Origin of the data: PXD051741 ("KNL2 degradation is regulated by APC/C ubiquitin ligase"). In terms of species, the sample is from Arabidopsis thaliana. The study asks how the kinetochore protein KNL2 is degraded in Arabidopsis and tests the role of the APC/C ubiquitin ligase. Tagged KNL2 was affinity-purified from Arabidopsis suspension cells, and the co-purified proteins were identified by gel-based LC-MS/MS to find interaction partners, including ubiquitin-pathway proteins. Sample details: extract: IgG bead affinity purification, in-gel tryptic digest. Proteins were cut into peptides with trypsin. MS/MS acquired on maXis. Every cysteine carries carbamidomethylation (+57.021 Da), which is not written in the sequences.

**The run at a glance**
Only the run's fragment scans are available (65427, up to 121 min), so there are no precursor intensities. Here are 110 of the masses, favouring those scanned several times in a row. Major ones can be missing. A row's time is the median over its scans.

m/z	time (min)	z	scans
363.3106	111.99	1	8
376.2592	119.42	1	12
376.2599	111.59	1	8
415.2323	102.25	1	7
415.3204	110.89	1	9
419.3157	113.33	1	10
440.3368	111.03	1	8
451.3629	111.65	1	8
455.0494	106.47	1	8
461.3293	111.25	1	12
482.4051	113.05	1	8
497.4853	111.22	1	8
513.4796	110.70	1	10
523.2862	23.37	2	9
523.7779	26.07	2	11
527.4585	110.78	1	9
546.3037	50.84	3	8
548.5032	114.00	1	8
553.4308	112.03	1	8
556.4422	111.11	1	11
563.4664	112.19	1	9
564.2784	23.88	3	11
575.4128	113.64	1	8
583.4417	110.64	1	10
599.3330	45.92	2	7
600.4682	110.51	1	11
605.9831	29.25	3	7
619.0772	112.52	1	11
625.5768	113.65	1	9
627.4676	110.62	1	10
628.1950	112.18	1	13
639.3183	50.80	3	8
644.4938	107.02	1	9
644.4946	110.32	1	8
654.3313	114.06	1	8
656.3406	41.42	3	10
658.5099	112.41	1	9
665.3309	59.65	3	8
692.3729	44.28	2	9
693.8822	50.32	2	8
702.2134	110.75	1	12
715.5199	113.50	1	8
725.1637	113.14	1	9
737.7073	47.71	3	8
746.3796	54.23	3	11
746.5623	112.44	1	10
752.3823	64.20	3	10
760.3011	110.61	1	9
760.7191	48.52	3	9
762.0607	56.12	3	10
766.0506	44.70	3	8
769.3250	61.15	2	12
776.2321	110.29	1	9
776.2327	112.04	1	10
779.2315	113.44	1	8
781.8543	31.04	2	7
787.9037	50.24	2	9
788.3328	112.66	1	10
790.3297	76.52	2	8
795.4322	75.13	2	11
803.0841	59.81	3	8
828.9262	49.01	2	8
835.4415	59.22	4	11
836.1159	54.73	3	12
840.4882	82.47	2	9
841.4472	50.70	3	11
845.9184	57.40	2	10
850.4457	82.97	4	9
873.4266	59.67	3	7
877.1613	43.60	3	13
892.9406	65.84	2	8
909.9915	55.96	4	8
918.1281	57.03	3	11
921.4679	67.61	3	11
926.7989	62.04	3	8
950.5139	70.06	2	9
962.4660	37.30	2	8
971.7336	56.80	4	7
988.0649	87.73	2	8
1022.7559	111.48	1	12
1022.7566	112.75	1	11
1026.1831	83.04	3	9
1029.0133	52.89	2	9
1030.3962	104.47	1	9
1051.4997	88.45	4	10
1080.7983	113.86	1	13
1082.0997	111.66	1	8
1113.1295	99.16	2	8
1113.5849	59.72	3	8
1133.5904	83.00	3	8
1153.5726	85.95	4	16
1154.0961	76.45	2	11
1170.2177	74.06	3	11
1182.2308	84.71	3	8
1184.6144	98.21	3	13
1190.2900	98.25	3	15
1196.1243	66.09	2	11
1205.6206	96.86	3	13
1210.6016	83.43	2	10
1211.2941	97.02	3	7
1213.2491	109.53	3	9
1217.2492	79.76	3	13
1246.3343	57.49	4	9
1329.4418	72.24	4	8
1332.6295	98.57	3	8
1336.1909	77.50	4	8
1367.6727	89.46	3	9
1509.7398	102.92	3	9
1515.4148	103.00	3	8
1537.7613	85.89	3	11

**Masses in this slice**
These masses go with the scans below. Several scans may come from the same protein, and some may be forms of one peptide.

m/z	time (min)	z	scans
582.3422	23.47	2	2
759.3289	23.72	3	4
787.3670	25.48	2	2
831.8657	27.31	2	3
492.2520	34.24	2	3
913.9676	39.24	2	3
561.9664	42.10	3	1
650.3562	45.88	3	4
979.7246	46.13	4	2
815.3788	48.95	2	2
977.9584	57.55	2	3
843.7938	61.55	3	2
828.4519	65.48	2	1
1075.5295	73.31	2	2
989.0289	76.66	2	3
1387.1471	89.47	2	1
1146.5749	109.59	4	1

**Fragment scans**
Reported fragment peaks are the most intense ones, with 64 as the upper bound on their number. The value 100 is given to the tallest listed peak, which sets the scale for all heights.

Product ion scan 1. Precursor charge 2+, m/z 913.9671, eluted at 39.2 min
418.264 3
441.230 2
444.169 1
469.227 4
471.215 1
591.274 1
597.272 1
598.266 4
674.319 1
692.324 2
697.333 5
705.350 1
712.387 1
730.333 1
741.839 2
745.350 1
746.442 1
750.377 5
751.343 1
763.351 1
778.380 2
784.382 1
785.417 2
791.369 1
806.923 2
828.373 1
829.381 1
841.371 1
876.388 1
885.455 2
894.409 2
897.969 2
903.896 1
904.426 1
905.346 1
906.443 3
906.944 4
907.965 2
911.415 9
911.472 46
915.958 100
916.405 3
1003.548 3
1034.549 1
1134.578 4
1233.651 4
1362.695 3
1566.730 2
Annotated peaks: [(784.38, "b15^2")]
Proposed peptide: STRPVGGYFAESVTDLK (toss-up); else TLNSGNSANKVSARNHR via the M+1 peak (long shot)
More than one peptide fits the precursor and some of the fragments.
Source protein: Protein NAP1 (NAP1, Q5S2C4), if the peptide is right

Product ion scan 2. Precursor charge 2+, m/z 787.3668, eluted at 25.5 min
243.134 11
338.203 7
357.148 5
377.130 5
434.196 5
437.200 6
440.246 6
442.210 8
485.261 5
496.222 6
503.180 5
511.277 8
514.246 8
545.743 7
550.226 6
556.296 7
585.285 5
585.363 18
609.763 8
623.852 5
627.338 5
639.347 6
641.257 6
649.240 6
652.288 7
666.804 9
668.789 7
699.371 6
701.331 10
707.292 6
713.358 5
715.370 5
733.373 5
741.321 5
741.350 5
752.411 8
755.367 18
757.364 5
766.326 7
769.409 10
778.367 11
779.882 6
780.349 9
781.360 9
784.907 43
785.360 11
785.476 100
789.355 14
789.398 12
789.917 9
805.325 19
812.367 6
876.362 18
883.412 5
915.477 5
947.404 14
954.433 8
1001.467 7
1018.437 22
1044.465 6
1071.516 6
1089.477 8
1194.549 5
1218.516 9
Annotated peaks: [(434.20, "y4"), (805.33, "y7 +SM(ox)H"), (876.36, "y8 +A"), (947.40, "y9 +A"), (1018.44, "y10 +A"), (1089.48, "y11 +A"), (1218.52, "y12 +E"), (609.76, "y12^2"), (243.13, "b2 +EL"), (485.26, "b4 +IE"), (556.30, "b5 +A"), (627.34, "b6 +A"), (769.41, "b8 +AA"), (812.37, "y8-CH4SO"), (954.43, "y10-CH4SO"), (755.37, "parent-CH4SO^2"), (778.37, "parent-H2O^2")]
Proposed peptide: ELIEAAAASM(ox)HSGDR (near certain)
Source protein: Protein NAP1 (NAP1, Q5S2C4)

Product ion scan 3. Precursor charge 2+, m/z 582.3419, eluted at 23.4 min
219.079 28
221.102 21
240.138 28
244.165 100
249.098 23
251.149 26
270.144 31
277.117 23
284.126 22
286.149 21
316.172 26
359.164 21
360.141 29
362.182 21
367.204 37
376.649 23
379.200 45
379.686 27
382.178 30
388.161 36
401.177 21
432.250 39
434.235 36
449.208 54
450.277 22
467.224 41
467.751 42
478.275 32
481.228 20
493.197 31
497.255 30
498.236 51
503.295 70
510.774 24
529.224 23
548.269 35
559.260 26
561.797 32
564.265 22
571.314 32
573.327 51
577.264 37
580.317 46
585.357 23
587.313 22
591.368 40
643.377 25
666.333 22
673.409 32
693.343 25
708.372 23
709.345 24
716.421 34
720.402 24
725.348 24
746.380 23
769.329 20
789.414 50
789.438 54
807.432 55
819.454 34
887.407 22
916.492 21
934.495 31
Annotated peaks: [(244.17, "y2 +PK"), (573.33, "y5 +ESI"), (478.28, "b4"), (591.37, "b5 +L"), (720.40, "b6 +E"), (807.43, "b7 +S"), (934.50, "y8-NH3"), (467.75, "y8-NH3^2"), (789.41, "b7-H2O"), (467.22, "internal-HLES")]
Proposed peptide: IVQHLESIPK (near certain)
Source protein: Protein NAP1 (NAP1, Q5S2C4)

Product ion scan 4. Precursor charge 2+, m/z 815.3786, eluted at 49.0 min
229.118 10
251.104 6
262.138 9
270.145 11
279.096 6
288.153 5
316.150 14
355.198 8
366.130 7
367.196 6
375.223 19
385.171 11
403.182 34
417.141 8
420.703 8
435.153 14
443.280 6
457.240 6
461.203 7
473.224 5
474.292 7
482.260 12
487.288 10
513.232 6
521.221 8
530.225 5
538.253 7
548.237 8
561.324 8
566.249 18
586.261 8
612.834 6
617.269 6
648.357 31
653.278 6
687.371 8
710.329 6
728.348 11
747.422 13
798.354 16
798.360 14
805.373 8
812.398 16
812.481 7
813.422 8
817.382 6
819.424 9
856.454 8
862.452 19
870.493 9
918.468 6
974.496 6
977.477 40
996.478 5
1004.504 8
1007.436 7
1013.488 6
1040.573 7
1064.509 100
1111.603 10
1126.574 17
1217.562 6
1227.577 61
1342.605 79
Annotated peaks: none
Proposed peptide: unknown

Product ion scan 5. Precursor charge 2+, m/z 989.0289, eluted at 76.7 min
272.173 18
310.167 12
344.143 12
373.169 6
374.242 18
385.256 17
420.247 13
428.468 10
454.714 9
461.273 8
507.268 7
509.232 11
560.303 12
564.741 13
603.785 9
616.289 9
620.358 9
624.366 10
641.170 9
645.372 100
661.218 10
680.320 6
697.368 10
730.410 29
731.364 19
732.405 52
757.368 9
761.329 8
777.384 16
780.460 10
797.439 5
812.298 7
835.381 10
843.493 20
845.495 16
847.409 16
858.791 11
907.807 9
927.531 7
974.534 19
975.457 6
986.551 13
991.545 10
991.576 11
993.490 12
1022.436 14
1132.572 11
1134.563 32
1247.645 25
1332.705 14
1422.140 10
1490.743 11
Annotated peaks: [(272.17, "y2 +PR"), (385.26, "y3 +L"), (645.37, "y5 +PY"), (732.41, "y6 +S"), (845.50, "y7 +I"), (974.53, "y8 +E"), (1134.56, "y9 +C"), (1247.65, "y10 +L"), (1490.74, "y12 +DQ"), (374.24, "b3 +LIF"), (730.41, "b6 +LDQ"), (843.49, "b7 +L"), (1132.57, "b9 +CE"), (1332.71, "b11 +IS")]
Proposed peptide: LIFLDQLCEISPYLPR (near certain)
Source protein: Protein NAP1 (NAP1, Q5S2C4)

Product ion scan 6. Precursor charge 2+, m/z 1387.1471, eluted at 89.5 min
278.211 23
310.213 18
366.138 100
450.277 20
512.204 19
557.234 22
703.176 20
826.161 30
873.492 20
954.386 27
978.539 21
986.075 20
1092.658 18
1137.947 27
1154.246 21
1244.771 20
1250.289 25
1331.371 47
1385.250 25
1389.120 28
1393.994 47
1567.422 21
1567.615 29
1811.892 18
Annotated peaks: none
Proposed peptide: no peptide assigned

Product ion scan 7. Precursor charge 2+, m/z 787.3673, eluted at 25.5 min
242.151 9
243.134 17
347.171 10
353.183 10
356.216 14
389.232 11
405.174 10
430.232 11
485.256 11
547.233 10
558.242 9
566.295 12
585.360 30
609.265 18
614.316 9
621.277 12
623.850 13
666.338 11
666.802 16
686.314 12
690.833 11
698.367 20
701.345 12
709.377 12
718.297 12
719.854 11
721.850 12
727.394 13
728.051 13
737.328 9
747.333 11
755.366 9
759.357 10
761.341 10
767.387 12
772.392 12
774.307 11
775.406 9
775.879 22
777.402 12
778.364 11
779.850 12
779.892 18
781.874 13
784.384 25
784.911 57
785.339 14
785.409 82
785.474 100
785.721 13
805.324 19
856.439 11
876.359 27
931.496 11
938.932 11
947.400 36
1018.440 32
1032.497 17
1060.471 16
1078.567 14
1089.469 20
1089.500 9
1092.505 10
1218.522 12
The same precursor as scan 2 and at about the same time. Recurring here: scan 2's b2, b4, y7, y8, y9, y10, y11 and y12.
Annotated peaks: [(347.17, "y3 +GDR"), (718.30, "y6 +M(ox)HS"), (805.32, "y7 +S"), (876.36, "y8 +A"), (947.40, "y9 +A"), (1018.44, "y10 +A"), (1089.47, "y11 +A"), (1218.52, "y12 +E"), (243.13, "b2 +EL"), (356.22, "b3 +I"), (485.26, "b4 +E"), (698.37, "b7 +AAA"), (856.44, "b9 +AS"), (755.37, "parent-CH4SO^2"), (778.36, "parent-H2O^2")]
Proposed peptide: ELIEAAAASM(ox)HSGDR (near certain)
Source protein: Protein NAP1 (NAP1, Q5S2C4)

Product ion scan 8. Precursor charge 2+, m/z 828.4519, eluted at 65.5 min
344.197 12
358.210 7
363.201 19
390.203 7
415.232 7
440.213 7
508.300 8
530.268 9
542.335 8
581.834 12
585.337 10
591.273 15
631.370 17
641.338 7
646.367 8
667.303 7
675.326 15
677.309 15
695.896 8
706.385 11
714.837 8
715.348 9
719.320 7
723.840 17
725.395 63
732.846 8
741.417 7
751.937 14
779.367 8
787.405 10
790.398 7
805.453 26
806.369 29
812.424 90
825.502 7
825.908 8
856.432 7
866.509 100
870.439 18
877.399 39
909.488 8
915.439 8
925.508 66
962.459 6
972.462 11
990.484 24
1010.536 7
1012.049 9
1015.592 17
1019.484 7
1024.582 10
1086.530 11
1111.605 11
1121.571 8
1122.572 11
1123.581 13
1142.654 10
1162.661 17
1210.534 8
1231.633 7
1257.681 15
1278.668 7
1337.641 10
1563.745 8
Annotated peaks: [(358.21, "y3 +NPK"), (542.34, "y5 +AI"), (866.51, "y9"), (1142.65, "y11 +YI"), (1257.68, "y12 +D"), (677.31, "b6"), (790.40, "b7 +I")]
Proposed peptide: GDLIDYIPGVAAINPK (very likely)
Source protein: Glycosyltransferase (AXX17_At2g24050, A0A178VR08)

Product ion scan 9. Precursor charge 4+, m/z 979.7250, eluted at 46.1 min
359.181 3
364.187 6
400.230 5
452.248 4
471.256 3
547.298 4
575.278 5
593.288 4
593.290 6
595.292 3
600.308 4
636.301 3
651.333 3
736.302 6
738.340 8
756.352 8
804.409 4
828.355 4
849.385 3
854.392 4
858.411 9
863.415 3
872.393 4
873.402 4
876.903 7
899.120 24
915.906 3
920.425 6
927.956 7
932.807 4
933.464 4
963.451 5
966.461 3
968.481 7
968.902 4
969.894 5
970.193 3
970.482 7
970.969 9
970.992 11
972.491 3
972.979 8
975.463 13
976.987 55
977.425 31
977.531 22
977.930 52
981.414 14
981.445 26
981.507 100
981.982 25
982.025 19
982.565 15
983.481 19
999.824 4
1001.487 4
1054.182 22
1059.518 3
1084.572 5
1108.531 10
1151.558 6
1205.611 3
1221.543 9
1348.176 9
Annotated peaks: [(636.30, "y6"), (970.97, "y18^2"), (1205.61, "y23^2"), (1348.18, "y26^2 +PST"), (899.12, "y26^3"), (932.81, "y27^3 +T"), (999.82, "y29^3 +SN"), (1054.18, "y30^3 +Y"), (1108.53, "y31^3 +Y"), (364.19, "b3 +SIY"), (593.29, "b5 +TQ"), (756.35, "b6 +Y"), (1221.54, "b10"), (981.51, "y9-H2O"), (575.28, "b5-H2O"), (738.34, "b6-H2O"), (975.46, "parent-NH3^4")]
Proposed peptide: SIYTQYYSNTPSTPLSTASPYHSPSVSLIHASPSM(ox)K (very likely)
Source protein: Protein NAP1 (NAP1, Q5S2C4)

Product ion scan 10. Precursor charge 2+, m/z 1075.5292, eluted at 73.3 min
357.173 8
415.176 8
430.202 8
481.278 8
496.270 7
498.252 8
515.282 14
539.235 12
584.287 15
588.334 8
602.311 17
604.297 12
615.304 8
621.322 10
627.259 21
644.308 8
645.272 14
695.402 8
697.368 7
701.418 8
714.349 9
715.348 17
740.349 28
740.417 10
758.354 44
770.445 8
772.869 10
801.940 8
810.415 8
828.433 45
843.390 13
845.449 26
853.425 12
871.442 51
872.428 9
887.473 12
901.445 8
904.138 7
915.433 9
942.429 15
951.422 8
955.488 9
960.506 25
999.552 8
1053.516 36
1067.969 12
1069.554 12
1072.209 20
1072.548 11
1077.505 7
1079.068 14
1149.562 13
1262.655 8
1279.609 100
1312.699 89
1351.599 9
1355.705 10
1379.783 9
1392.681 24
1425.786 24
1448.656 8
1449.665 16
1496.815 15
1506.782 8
Annotated peaks: [(584.29, "y4"), (843.39, "y6 +QM"), (1053.52, "y8 +PI"), (1279.61, "y10 +PE"), (1392.68, "y11 +L"), (415.18, "b4"), (645.27, "b6 +ET"), (758.35, "b7 +I"), (871.44, "b8 +L"), (627.26, "b6-H2O"), (740.35, "b7-H2O"), (853.43, "b8-H2O")]
Proposed peptide: IEGDETILPEPIQMDFFR (very likely)
Source protein: E3 ubiquitin-protein ligase UPL2 (UPL2, Q8H0T4)

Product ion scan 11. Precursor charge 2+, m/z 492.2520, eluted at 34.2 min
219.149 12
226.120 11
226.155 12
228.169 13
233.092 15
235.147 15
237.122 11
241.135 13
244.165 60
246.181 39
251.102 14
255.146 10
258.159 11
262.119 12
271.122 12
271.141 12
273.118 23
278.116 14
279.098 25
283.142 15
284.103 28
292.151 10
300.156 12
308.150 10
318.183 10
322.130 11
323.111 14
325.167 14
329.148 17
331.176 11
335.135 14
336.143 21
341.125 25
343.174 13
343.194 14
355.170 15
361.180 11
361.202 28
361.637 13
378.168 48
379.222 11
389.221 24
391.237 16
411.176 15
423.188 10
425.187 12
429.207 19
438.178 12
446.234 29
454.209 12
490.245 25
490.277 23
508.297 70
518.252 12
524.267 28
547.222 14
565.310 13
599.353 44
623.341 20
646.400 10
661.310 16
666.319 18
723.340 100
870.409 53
Annotated peaks: [(446.23, "y4"), (666.32, "y6 +GY"), (723.34, "y7 +G"), (870.41, "y8 +F"), (318.18, "b3 +IFG"), (273.12, "y2-NH3"), (429.21, "y4-NH3"), (262.12, "internal-FGG"), (335.14, "internal-GGYG")]
Proposed peptide: IFGGYGVDR (near certain)
Source protein: Protein NAP1 (NAP1, Q5S2C4)

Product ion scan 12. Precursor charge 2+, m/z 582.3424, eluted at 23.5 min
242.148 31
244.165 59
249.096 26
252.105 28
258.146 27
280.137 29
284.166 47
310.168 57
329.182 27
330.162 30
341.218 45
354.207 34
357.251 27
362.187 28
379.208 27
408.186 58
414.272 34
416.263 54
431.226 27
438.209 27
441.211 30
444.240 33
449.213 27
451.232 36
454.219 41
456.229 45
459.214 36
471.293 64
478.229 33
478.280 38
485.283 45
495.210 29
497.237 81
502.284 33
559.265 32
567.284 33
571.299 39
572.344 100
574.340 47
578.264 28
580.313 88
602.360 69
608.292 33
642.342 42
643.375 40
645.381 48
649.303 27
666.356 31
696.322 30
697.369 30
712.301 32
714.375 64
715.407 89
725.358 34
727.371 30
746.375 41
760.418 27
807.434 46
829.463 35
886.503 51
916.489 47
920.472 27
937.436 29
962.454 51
The same precursor as scan 3 and at about the same time. Shared peaks include scan 3's b4, b7 and y2.
Annotated peaks: [(244.17, "y2 +PK"), (357.25, "y3 +I"), (341.22, "b3 +IVQ"), (478.28, "b4 +H"), (807.43, "b7 +LES"), (574.34, "b5-NH3")]
Proposed peptide: IVQHLESIPK (very likely)
Source protein: Protein NAP1 (NAP1, Q5S2C4)

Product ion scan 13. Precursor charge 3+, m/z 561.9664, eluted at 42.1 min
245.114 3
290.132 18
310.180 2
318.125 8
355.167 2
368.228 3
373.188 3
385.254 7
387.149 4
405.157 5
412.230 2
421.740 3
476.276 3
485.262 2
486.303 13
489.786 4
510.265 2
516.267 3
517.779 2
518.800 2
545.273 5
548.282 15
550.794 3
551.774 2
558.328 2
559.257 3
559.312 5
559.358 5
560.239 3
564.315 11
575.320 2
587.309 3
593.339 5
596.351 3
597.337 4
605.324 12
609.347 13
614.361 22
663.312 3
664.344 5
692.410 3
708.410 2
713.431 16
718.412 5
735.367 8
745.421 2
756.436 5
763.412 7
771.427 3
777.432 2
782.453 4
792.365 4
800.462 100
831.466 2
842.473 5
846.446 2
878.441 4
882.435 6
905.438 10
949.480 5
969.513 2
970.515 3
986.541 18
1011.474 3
Annotated peaks: [(476.28, "y4"), (605.32, "y5 +E"), (718.41, "y6 +I"), (878.44, "y7 +C"), (593.34, "b6"), (692.41, "b7 +V"), (587.31, "y5-H2O")]
Proposed peptide: VHTAALVNCIETSLR (very likely)
Source protein: Protein NAP1 (NAP1, Q5S2C4)

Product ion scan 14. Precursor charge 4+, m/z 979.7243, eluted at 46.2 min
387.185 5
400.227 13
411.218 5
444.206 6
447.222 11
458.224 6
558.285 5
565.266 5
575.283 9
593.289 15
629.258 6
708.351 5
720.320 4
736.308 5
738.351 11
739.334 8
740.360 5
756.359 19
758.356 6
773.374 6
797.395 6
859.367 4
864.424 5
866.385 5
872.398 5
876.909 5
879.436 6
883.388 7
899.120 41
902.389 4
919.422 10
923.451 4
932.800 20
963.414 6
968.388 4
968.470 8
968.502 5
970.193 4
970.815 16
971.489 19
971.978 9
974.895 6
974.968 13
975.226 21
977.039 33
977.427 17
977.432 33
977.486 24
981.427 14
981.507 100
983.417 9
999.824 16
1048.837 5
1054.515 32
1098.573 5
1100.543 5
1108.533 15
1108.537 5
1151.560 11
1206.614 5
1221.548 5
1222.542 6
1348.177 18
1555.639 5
Same precursor as scan 9 and at about the same time. Recurring here: that scan's b5, b6, b10, y26^2, y26^3, y27^3, y29^3 and y31^3.
Annotated peaks: [(565.27, "y5"), (387.19, "y7^2 +HA"), (1100.54, "y21^2"), (1348.18, "y26^2"), (899.12, "y26^3"), (932.80, "y27^3 +T"), (970.82, "y28^3 +N"), (999.82, "y29^3 +S"), (1108.53, "y31^3 +YY"), (593.29, "b5"), (756.36, "b6 +Y"), (919.42, "b7 +Y"), (1221.55, "b10 +SNT"), (447.22, "b4-H2O"), (575.28, "b5-H2O"), (738.35, "b6-H2O"), (739.33, "b6-NH3"), (902.39, "b7-NH3"), (975.23, "parent-H2O^4"), (1222.54, "b10 M+1")]
Proposed peptide: SIYTQYYSNTPSTPLSTASPYHSPSVSLIHASPSM(ox)K (very likely)
Source protein: Protein NAP1 (NAP1, Q5S2C4)

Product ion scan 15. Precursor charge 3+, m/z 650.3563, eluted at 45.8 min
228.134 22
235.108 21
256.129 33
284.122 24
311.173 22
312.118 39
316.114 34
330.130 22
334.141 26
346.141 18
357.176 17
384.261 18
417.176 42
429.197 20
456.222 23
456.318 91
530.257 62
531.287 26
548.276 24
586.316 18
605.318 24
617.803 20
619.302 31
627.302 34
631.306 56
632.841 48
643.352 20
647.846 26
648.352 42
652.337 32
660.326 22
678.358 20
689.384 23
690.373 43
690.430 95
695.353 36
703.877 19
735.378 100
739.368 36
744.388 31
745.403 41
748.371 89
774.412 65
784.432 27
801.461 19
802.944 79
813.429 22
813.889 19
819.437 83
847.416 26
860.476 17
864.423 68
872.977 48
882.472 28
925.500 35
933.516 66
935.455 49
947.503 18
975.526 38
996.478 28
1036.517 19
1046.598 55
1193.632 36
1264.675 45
Annotated peaks: none
Proposed peptide: no peptide assigned

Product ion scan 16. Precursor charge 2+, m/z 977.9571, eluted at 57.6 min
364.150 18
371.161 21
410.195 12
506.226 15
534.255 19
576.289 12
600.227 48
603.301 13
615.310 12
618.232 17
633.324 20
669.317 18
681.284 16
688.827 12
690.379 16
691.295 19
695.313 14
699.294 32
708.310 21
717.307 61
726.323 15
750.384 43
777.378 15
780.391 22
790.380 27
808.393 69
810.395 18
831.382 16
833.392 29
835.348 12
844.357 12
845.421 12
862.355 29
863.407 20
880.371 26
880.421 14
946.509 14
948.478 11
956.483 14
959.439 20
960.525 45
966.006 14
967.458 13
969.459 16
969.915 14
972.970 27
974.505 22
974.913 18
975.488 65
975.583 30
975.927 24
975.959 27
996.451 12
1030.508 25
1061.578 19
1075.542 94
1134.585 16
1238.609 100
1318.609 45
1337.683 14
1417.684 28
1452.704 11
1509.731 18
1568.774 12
Annotated peaks: [(750.38, "y6"), (1075.54, "y9 +PVE"), (1238.61, "y10 +Y"), (1337.68, "y11 +V"), (1452.70, "y12 +D"), (1509.73, "y13 +G"), (618.23, "b7"), (717.31, "b8 +V"), (880.37, "b9 +Y"), (810.40, "y15-H2O^2"), (371.16, "b4-H2O"), (600.23, "b7-H2O"), (699.29, "b8-H2O"), (862.36, "b9-H2O")]
Proposed peptide: ETSAGGDVYPVEPFFDPK (very likely)
Source protein: Acetolactate synthase small subunit 1, chloroplastic (AHASS1, Q93YZ7)

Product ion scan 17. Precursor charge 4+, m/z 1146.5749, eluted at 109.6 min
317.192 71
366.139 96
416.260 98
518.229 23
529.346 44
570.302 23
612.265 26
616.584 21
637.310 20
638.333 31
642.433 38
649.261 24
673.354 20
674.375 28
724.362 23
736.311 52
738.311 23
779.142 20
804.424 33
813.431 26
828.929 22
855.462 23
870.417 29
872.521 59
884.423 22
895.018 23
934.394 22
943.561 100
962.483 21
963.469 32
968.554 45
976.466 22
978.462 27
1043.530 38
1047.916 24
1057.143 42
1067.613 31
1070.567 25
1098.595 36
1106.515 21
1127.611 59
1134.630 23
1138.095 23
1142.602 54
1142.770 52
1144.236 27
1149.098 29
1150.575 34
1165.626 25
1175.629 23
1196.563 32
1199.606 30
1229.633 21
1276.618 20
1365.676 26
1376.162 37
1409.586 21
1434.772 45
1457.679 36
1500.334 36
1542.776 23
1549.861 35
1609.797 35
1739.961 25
Annotated peaks: none
Proposed peptide: no reliable match

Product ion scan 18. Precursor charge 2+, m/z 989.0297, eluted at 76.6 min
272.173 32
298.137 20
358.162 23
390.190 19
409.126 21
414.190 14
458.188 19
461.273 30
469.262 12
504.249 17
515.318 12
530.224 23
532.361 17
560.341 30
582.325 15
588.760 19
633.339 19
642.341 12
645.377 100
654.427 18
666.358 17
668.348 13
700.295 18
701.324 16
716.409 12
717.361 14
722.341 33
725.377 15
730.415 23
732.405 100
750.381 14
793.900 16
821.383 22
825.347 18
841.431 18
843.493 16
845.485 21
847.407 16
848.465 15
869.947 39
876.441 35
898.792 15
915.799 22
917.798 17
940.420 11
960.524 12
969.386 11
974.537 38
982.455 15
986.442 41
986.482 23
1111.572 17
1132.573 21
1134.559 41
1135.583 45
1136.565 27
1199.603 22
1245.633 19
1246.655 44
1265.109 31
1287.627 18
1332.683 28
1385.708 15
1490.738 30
The same precursor as scan 5 and at about the same time. Shared peaks include scan 5's b11, y2, y5, y6, y7, y8, y9 and y12.
Annotated peaks: [(272.17, "y2 +PR"), (645.38, "y5 +PYL"), (732.41, "y6 +S"), (845.49, "y7 +I"), (974.54, "y8 +E"), (1134.56, "y9 +C"), (1490.74, "y12 +DQL"), (730.42, "b6"), (843.49, "b7 +L"), (1132.57, "b9 +CE"), (1245.63, "b10 +I"), (1332.68, "b11 +S"), (793.90, "y13-NH3^2"), (986.48, "b8-NH3"), (504.25, "internal-FLDQ")]
Proposed peptide: LIFLDQLCEISPYLPR (near certain)
Source protein: Protein NAP1 (NAP1, Q5S2C4)

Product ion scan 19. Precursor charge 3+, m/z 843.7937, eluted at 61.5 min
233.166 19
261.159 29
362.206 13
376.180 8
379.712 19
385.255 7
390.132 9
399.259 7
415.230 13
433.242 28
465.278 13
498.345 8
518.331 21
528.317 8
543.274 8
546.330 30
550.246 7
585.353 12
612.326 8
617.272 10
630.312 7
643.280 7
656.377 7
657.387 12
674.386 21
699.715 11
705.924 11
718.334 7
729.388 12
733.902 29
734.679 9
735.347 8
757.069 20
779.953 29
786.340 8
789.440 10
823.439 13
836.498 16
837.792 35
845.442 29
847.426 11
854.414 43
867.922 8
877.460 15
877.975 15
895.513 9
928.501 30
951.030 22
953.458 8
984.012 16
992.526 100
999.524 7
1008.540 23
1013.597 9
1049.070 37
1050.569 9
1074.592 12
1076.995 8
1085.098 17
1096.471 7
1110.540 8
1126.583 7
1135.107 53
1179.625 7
Annotated peaks: [(1013.60, "y9"), (585.35, "y10^2 +R"), (705.92, "y12^2 +LQ"), (877.98, "y15^2 +DND"), (928.50, "y16^2 +T"), (992.53, "y17^2 +Q"), (1049.07, "y18^2 +L"), (1135.11, "y20^2 +TA"), (261.16, "b2 +FL"), (362.21, "b3 +T"), (433.24, "b4 +A"), (546.33, "b5 +L"), (674.39, "b6 +Q"), (984.01, "y17-NH3^2"), (1126.58, "y20-NH3^2"), (415.23, "b4-H2O"), (528.32, "b5-H2O"), (656.38, "b6-H2O"), (233.17, "a2"), (518.33, "a5"), (837.79, "parent-H2O^3"), (399.26, "internal-LTAL")]
Proposed peptide: FLTALQTDNDLQRPSVLESLIR (very likely)
Source protein: Protein NAP1 (NAP1, Q5S2C4)

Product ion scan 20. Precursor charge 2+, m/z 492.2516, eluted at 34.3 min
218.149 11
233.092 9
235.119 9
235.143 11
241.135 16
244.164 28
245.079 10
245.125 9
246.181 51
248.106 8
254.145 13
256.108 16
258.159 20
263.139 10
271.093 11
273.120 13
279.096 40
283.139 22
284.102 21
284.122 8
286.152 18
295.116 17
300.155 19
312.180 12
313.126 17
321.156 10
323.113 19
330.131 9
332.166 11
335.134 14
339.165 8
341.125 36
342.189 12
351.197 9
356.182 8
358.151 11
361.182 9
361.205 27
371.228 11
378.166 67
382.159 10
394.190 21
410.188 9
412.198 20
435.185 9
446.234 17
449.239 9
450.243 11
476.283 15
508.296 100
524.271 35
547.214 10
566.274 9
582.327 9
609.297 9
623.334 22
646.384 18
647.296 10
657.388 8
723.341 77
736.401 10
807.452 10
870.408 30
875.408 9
The same precursor as scan 11 and at about the same time. Shared peaks include scan 11's y4, y7 and y8.
Annotated peaks: [(446.23, "y4"), (609.30, "y5 +Y"), (723.34, "y7 +GG"), (870.41, "y8 +F"), (273.12, "y2-NH3")]
Proposed peptide: IFGGYGVDR (very likely)
Source protein: Protein NAP1 (NAP1, Q5S2C4)

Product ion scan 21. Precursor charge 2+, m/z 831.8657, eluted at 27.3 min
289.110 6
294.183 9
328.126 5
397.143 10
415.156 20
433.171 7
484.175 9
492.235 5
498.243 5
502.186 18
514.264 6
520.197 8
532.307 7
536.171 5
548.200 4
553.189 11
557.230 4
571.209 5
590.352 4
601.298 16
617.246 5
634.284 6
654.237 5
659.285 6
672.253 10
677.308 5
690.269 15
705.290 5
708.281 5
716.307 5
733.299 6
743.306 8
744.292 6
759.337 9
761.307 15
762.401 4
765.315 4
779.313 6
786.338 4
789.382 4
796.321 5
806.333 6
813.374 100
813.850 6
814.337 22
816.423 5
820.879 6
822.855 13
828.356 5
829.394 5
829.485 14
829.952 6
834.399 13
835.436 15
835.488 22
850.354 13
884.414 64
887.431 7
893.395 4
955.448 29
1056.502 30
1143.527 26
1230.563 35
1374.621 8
Annotated peaks: [(294.18, "y2 +FK"), (514.26, "y4 +GY"), (601.30, "y5 +S"), (813.37, "y7 +PD"), (884.41, "y8 +A"), (955.45, "y9 +A"), (1056.50, "y10 +T"), (1143.53, "y11 +S"), (1230.56, "y12 +S"), (1374.62, "y14 +GS"), (289.11, "b4"), (433.17, "b6 +GS"), (520.20, "b7 +S"), (708.28, "b9 +ST"), (779.31, "b10 +A"), (850.35, "b11 +A"), (328.13, "b5-H2O"), (415.16, "b6-H2O"), (502.19, "b7-H2O"), (690.27, "b9-H2O"), (761.31, "b10-H2O"), (822.86, "parent-H2O^2")]
Proposed peptide: GSGSGSSSTAAPDSGYFK (near certain)
Source protein: Protein NAP1 (NAP1, Q5S2C4)

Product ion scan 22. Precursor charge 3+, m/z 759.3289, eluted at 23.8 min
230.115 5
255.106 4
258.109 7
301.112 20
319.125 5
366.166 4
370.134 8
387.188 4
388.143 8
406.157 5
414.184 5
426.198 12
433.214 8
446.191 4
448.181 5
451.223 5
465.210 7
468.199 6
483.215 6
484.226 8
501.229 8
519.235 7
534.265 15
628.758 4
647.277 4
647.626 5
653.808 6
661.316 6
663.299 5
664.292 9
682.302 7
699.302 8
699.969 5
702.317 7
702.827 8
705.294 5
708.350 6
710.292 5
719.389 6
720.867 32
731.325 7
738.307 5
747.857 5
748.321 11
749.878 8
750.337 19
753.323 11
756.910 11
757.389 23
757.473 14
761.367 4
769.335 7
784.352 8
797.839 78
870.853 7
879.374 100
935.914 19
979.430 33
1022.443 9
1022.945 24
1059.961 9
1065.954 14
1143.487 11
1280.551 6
Annotated peaks: [(433.21, "y4"), (534.27, "y5 +T"), (663.30, "y6 +E"), (750.34, "y7 +S"), (879.37, "y8 +E"), (1143.49, "y10 +YT"), (1280.55, "y11 +H"), (705.29, "y12^2 +E"), (769.34, "y13^2 +Q"), (797.84, "y14^2 +G"), (935.91, "y16^2 +LY"), (979.43, "y17^2 +S"), (1022.95, "y18^2 +S"), (319.13, "b4"), (406.16, "b5 +S"), (519.24, "b6 +L"), (682.30, "b7 +Y"), (699.30, "b13^2"), (870.85, "y15-NH3^2"), (301.11, "b4-H2O"), (388.14, "b5-H2O"), (501.23, "b6-H2O"), (664.29, "b7-H2O"), (753.32, "parent-H2O^3"), (230.12, "internal-QE-CO"), (258.11, "internal-QE")]
Proposed peptide: GSSSSLYGQEHYTESETGNSR (near certain)
Source protein: Protein NAP1 (NAP1, Q5S2C4)

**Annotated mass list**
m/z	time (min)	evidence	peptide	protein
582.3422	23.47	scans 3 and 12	IVQHLESIPK	NAP1
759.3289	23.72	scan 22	GSSSSLYGQEHYTESETGNSR	NAP1
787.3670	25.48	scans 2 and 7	ELIEAAAASM(ox)HSGDR	NAP1
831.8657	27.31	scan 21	GSGSGSSSTAAPDSGYFK	NAP1
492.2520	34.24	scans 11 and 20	IFGGYGVDR	NAP1
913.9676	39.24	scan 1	STRPVGGYFAESVTDLK (uncertain)	NAP1, if the peptide is right
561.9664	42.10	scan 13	VHTAALVNCIETSLR	NAP1
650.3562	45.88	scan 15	no label	-
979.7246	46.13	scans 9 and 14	SIYTQYYSNTPSTPLSTASPYHSPSVSLIHASPSM(ox)K	NAP1
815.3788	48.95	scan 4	no label	-
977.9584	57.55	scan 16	ETSAGGDVYPVEPFFDPK	AHASS1
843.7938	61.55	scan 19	FLTALQTDNDLQRPSVLESLIR	NAP1
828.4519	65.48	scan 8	GDLIDYIPGVAAINPK	Glycosyltransferase (A0A178VR08)
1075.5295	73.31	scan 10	IEGDETILPEPIQMDFFR	UPL2
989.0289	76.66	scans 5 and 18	LIFLDQLCEISPYLPR	NAP1
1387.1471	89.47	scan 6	no label	-
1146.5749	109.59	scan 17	no label	-

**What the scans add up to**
- Scans 2, 3, 5, 7, 9, 11, 12, 13, 14, 18, 19, 20, 21 and 22: 9 peptides of Protein NAP1 (NAP1, Q5S2C4). These scans cover residues 588-597, 859-880, 989-997, 1004-1018, 1022-1036, 1258-1273, 1287-1322 and 1330-1368 of its 1425 residues. Scan 1 may belong here too.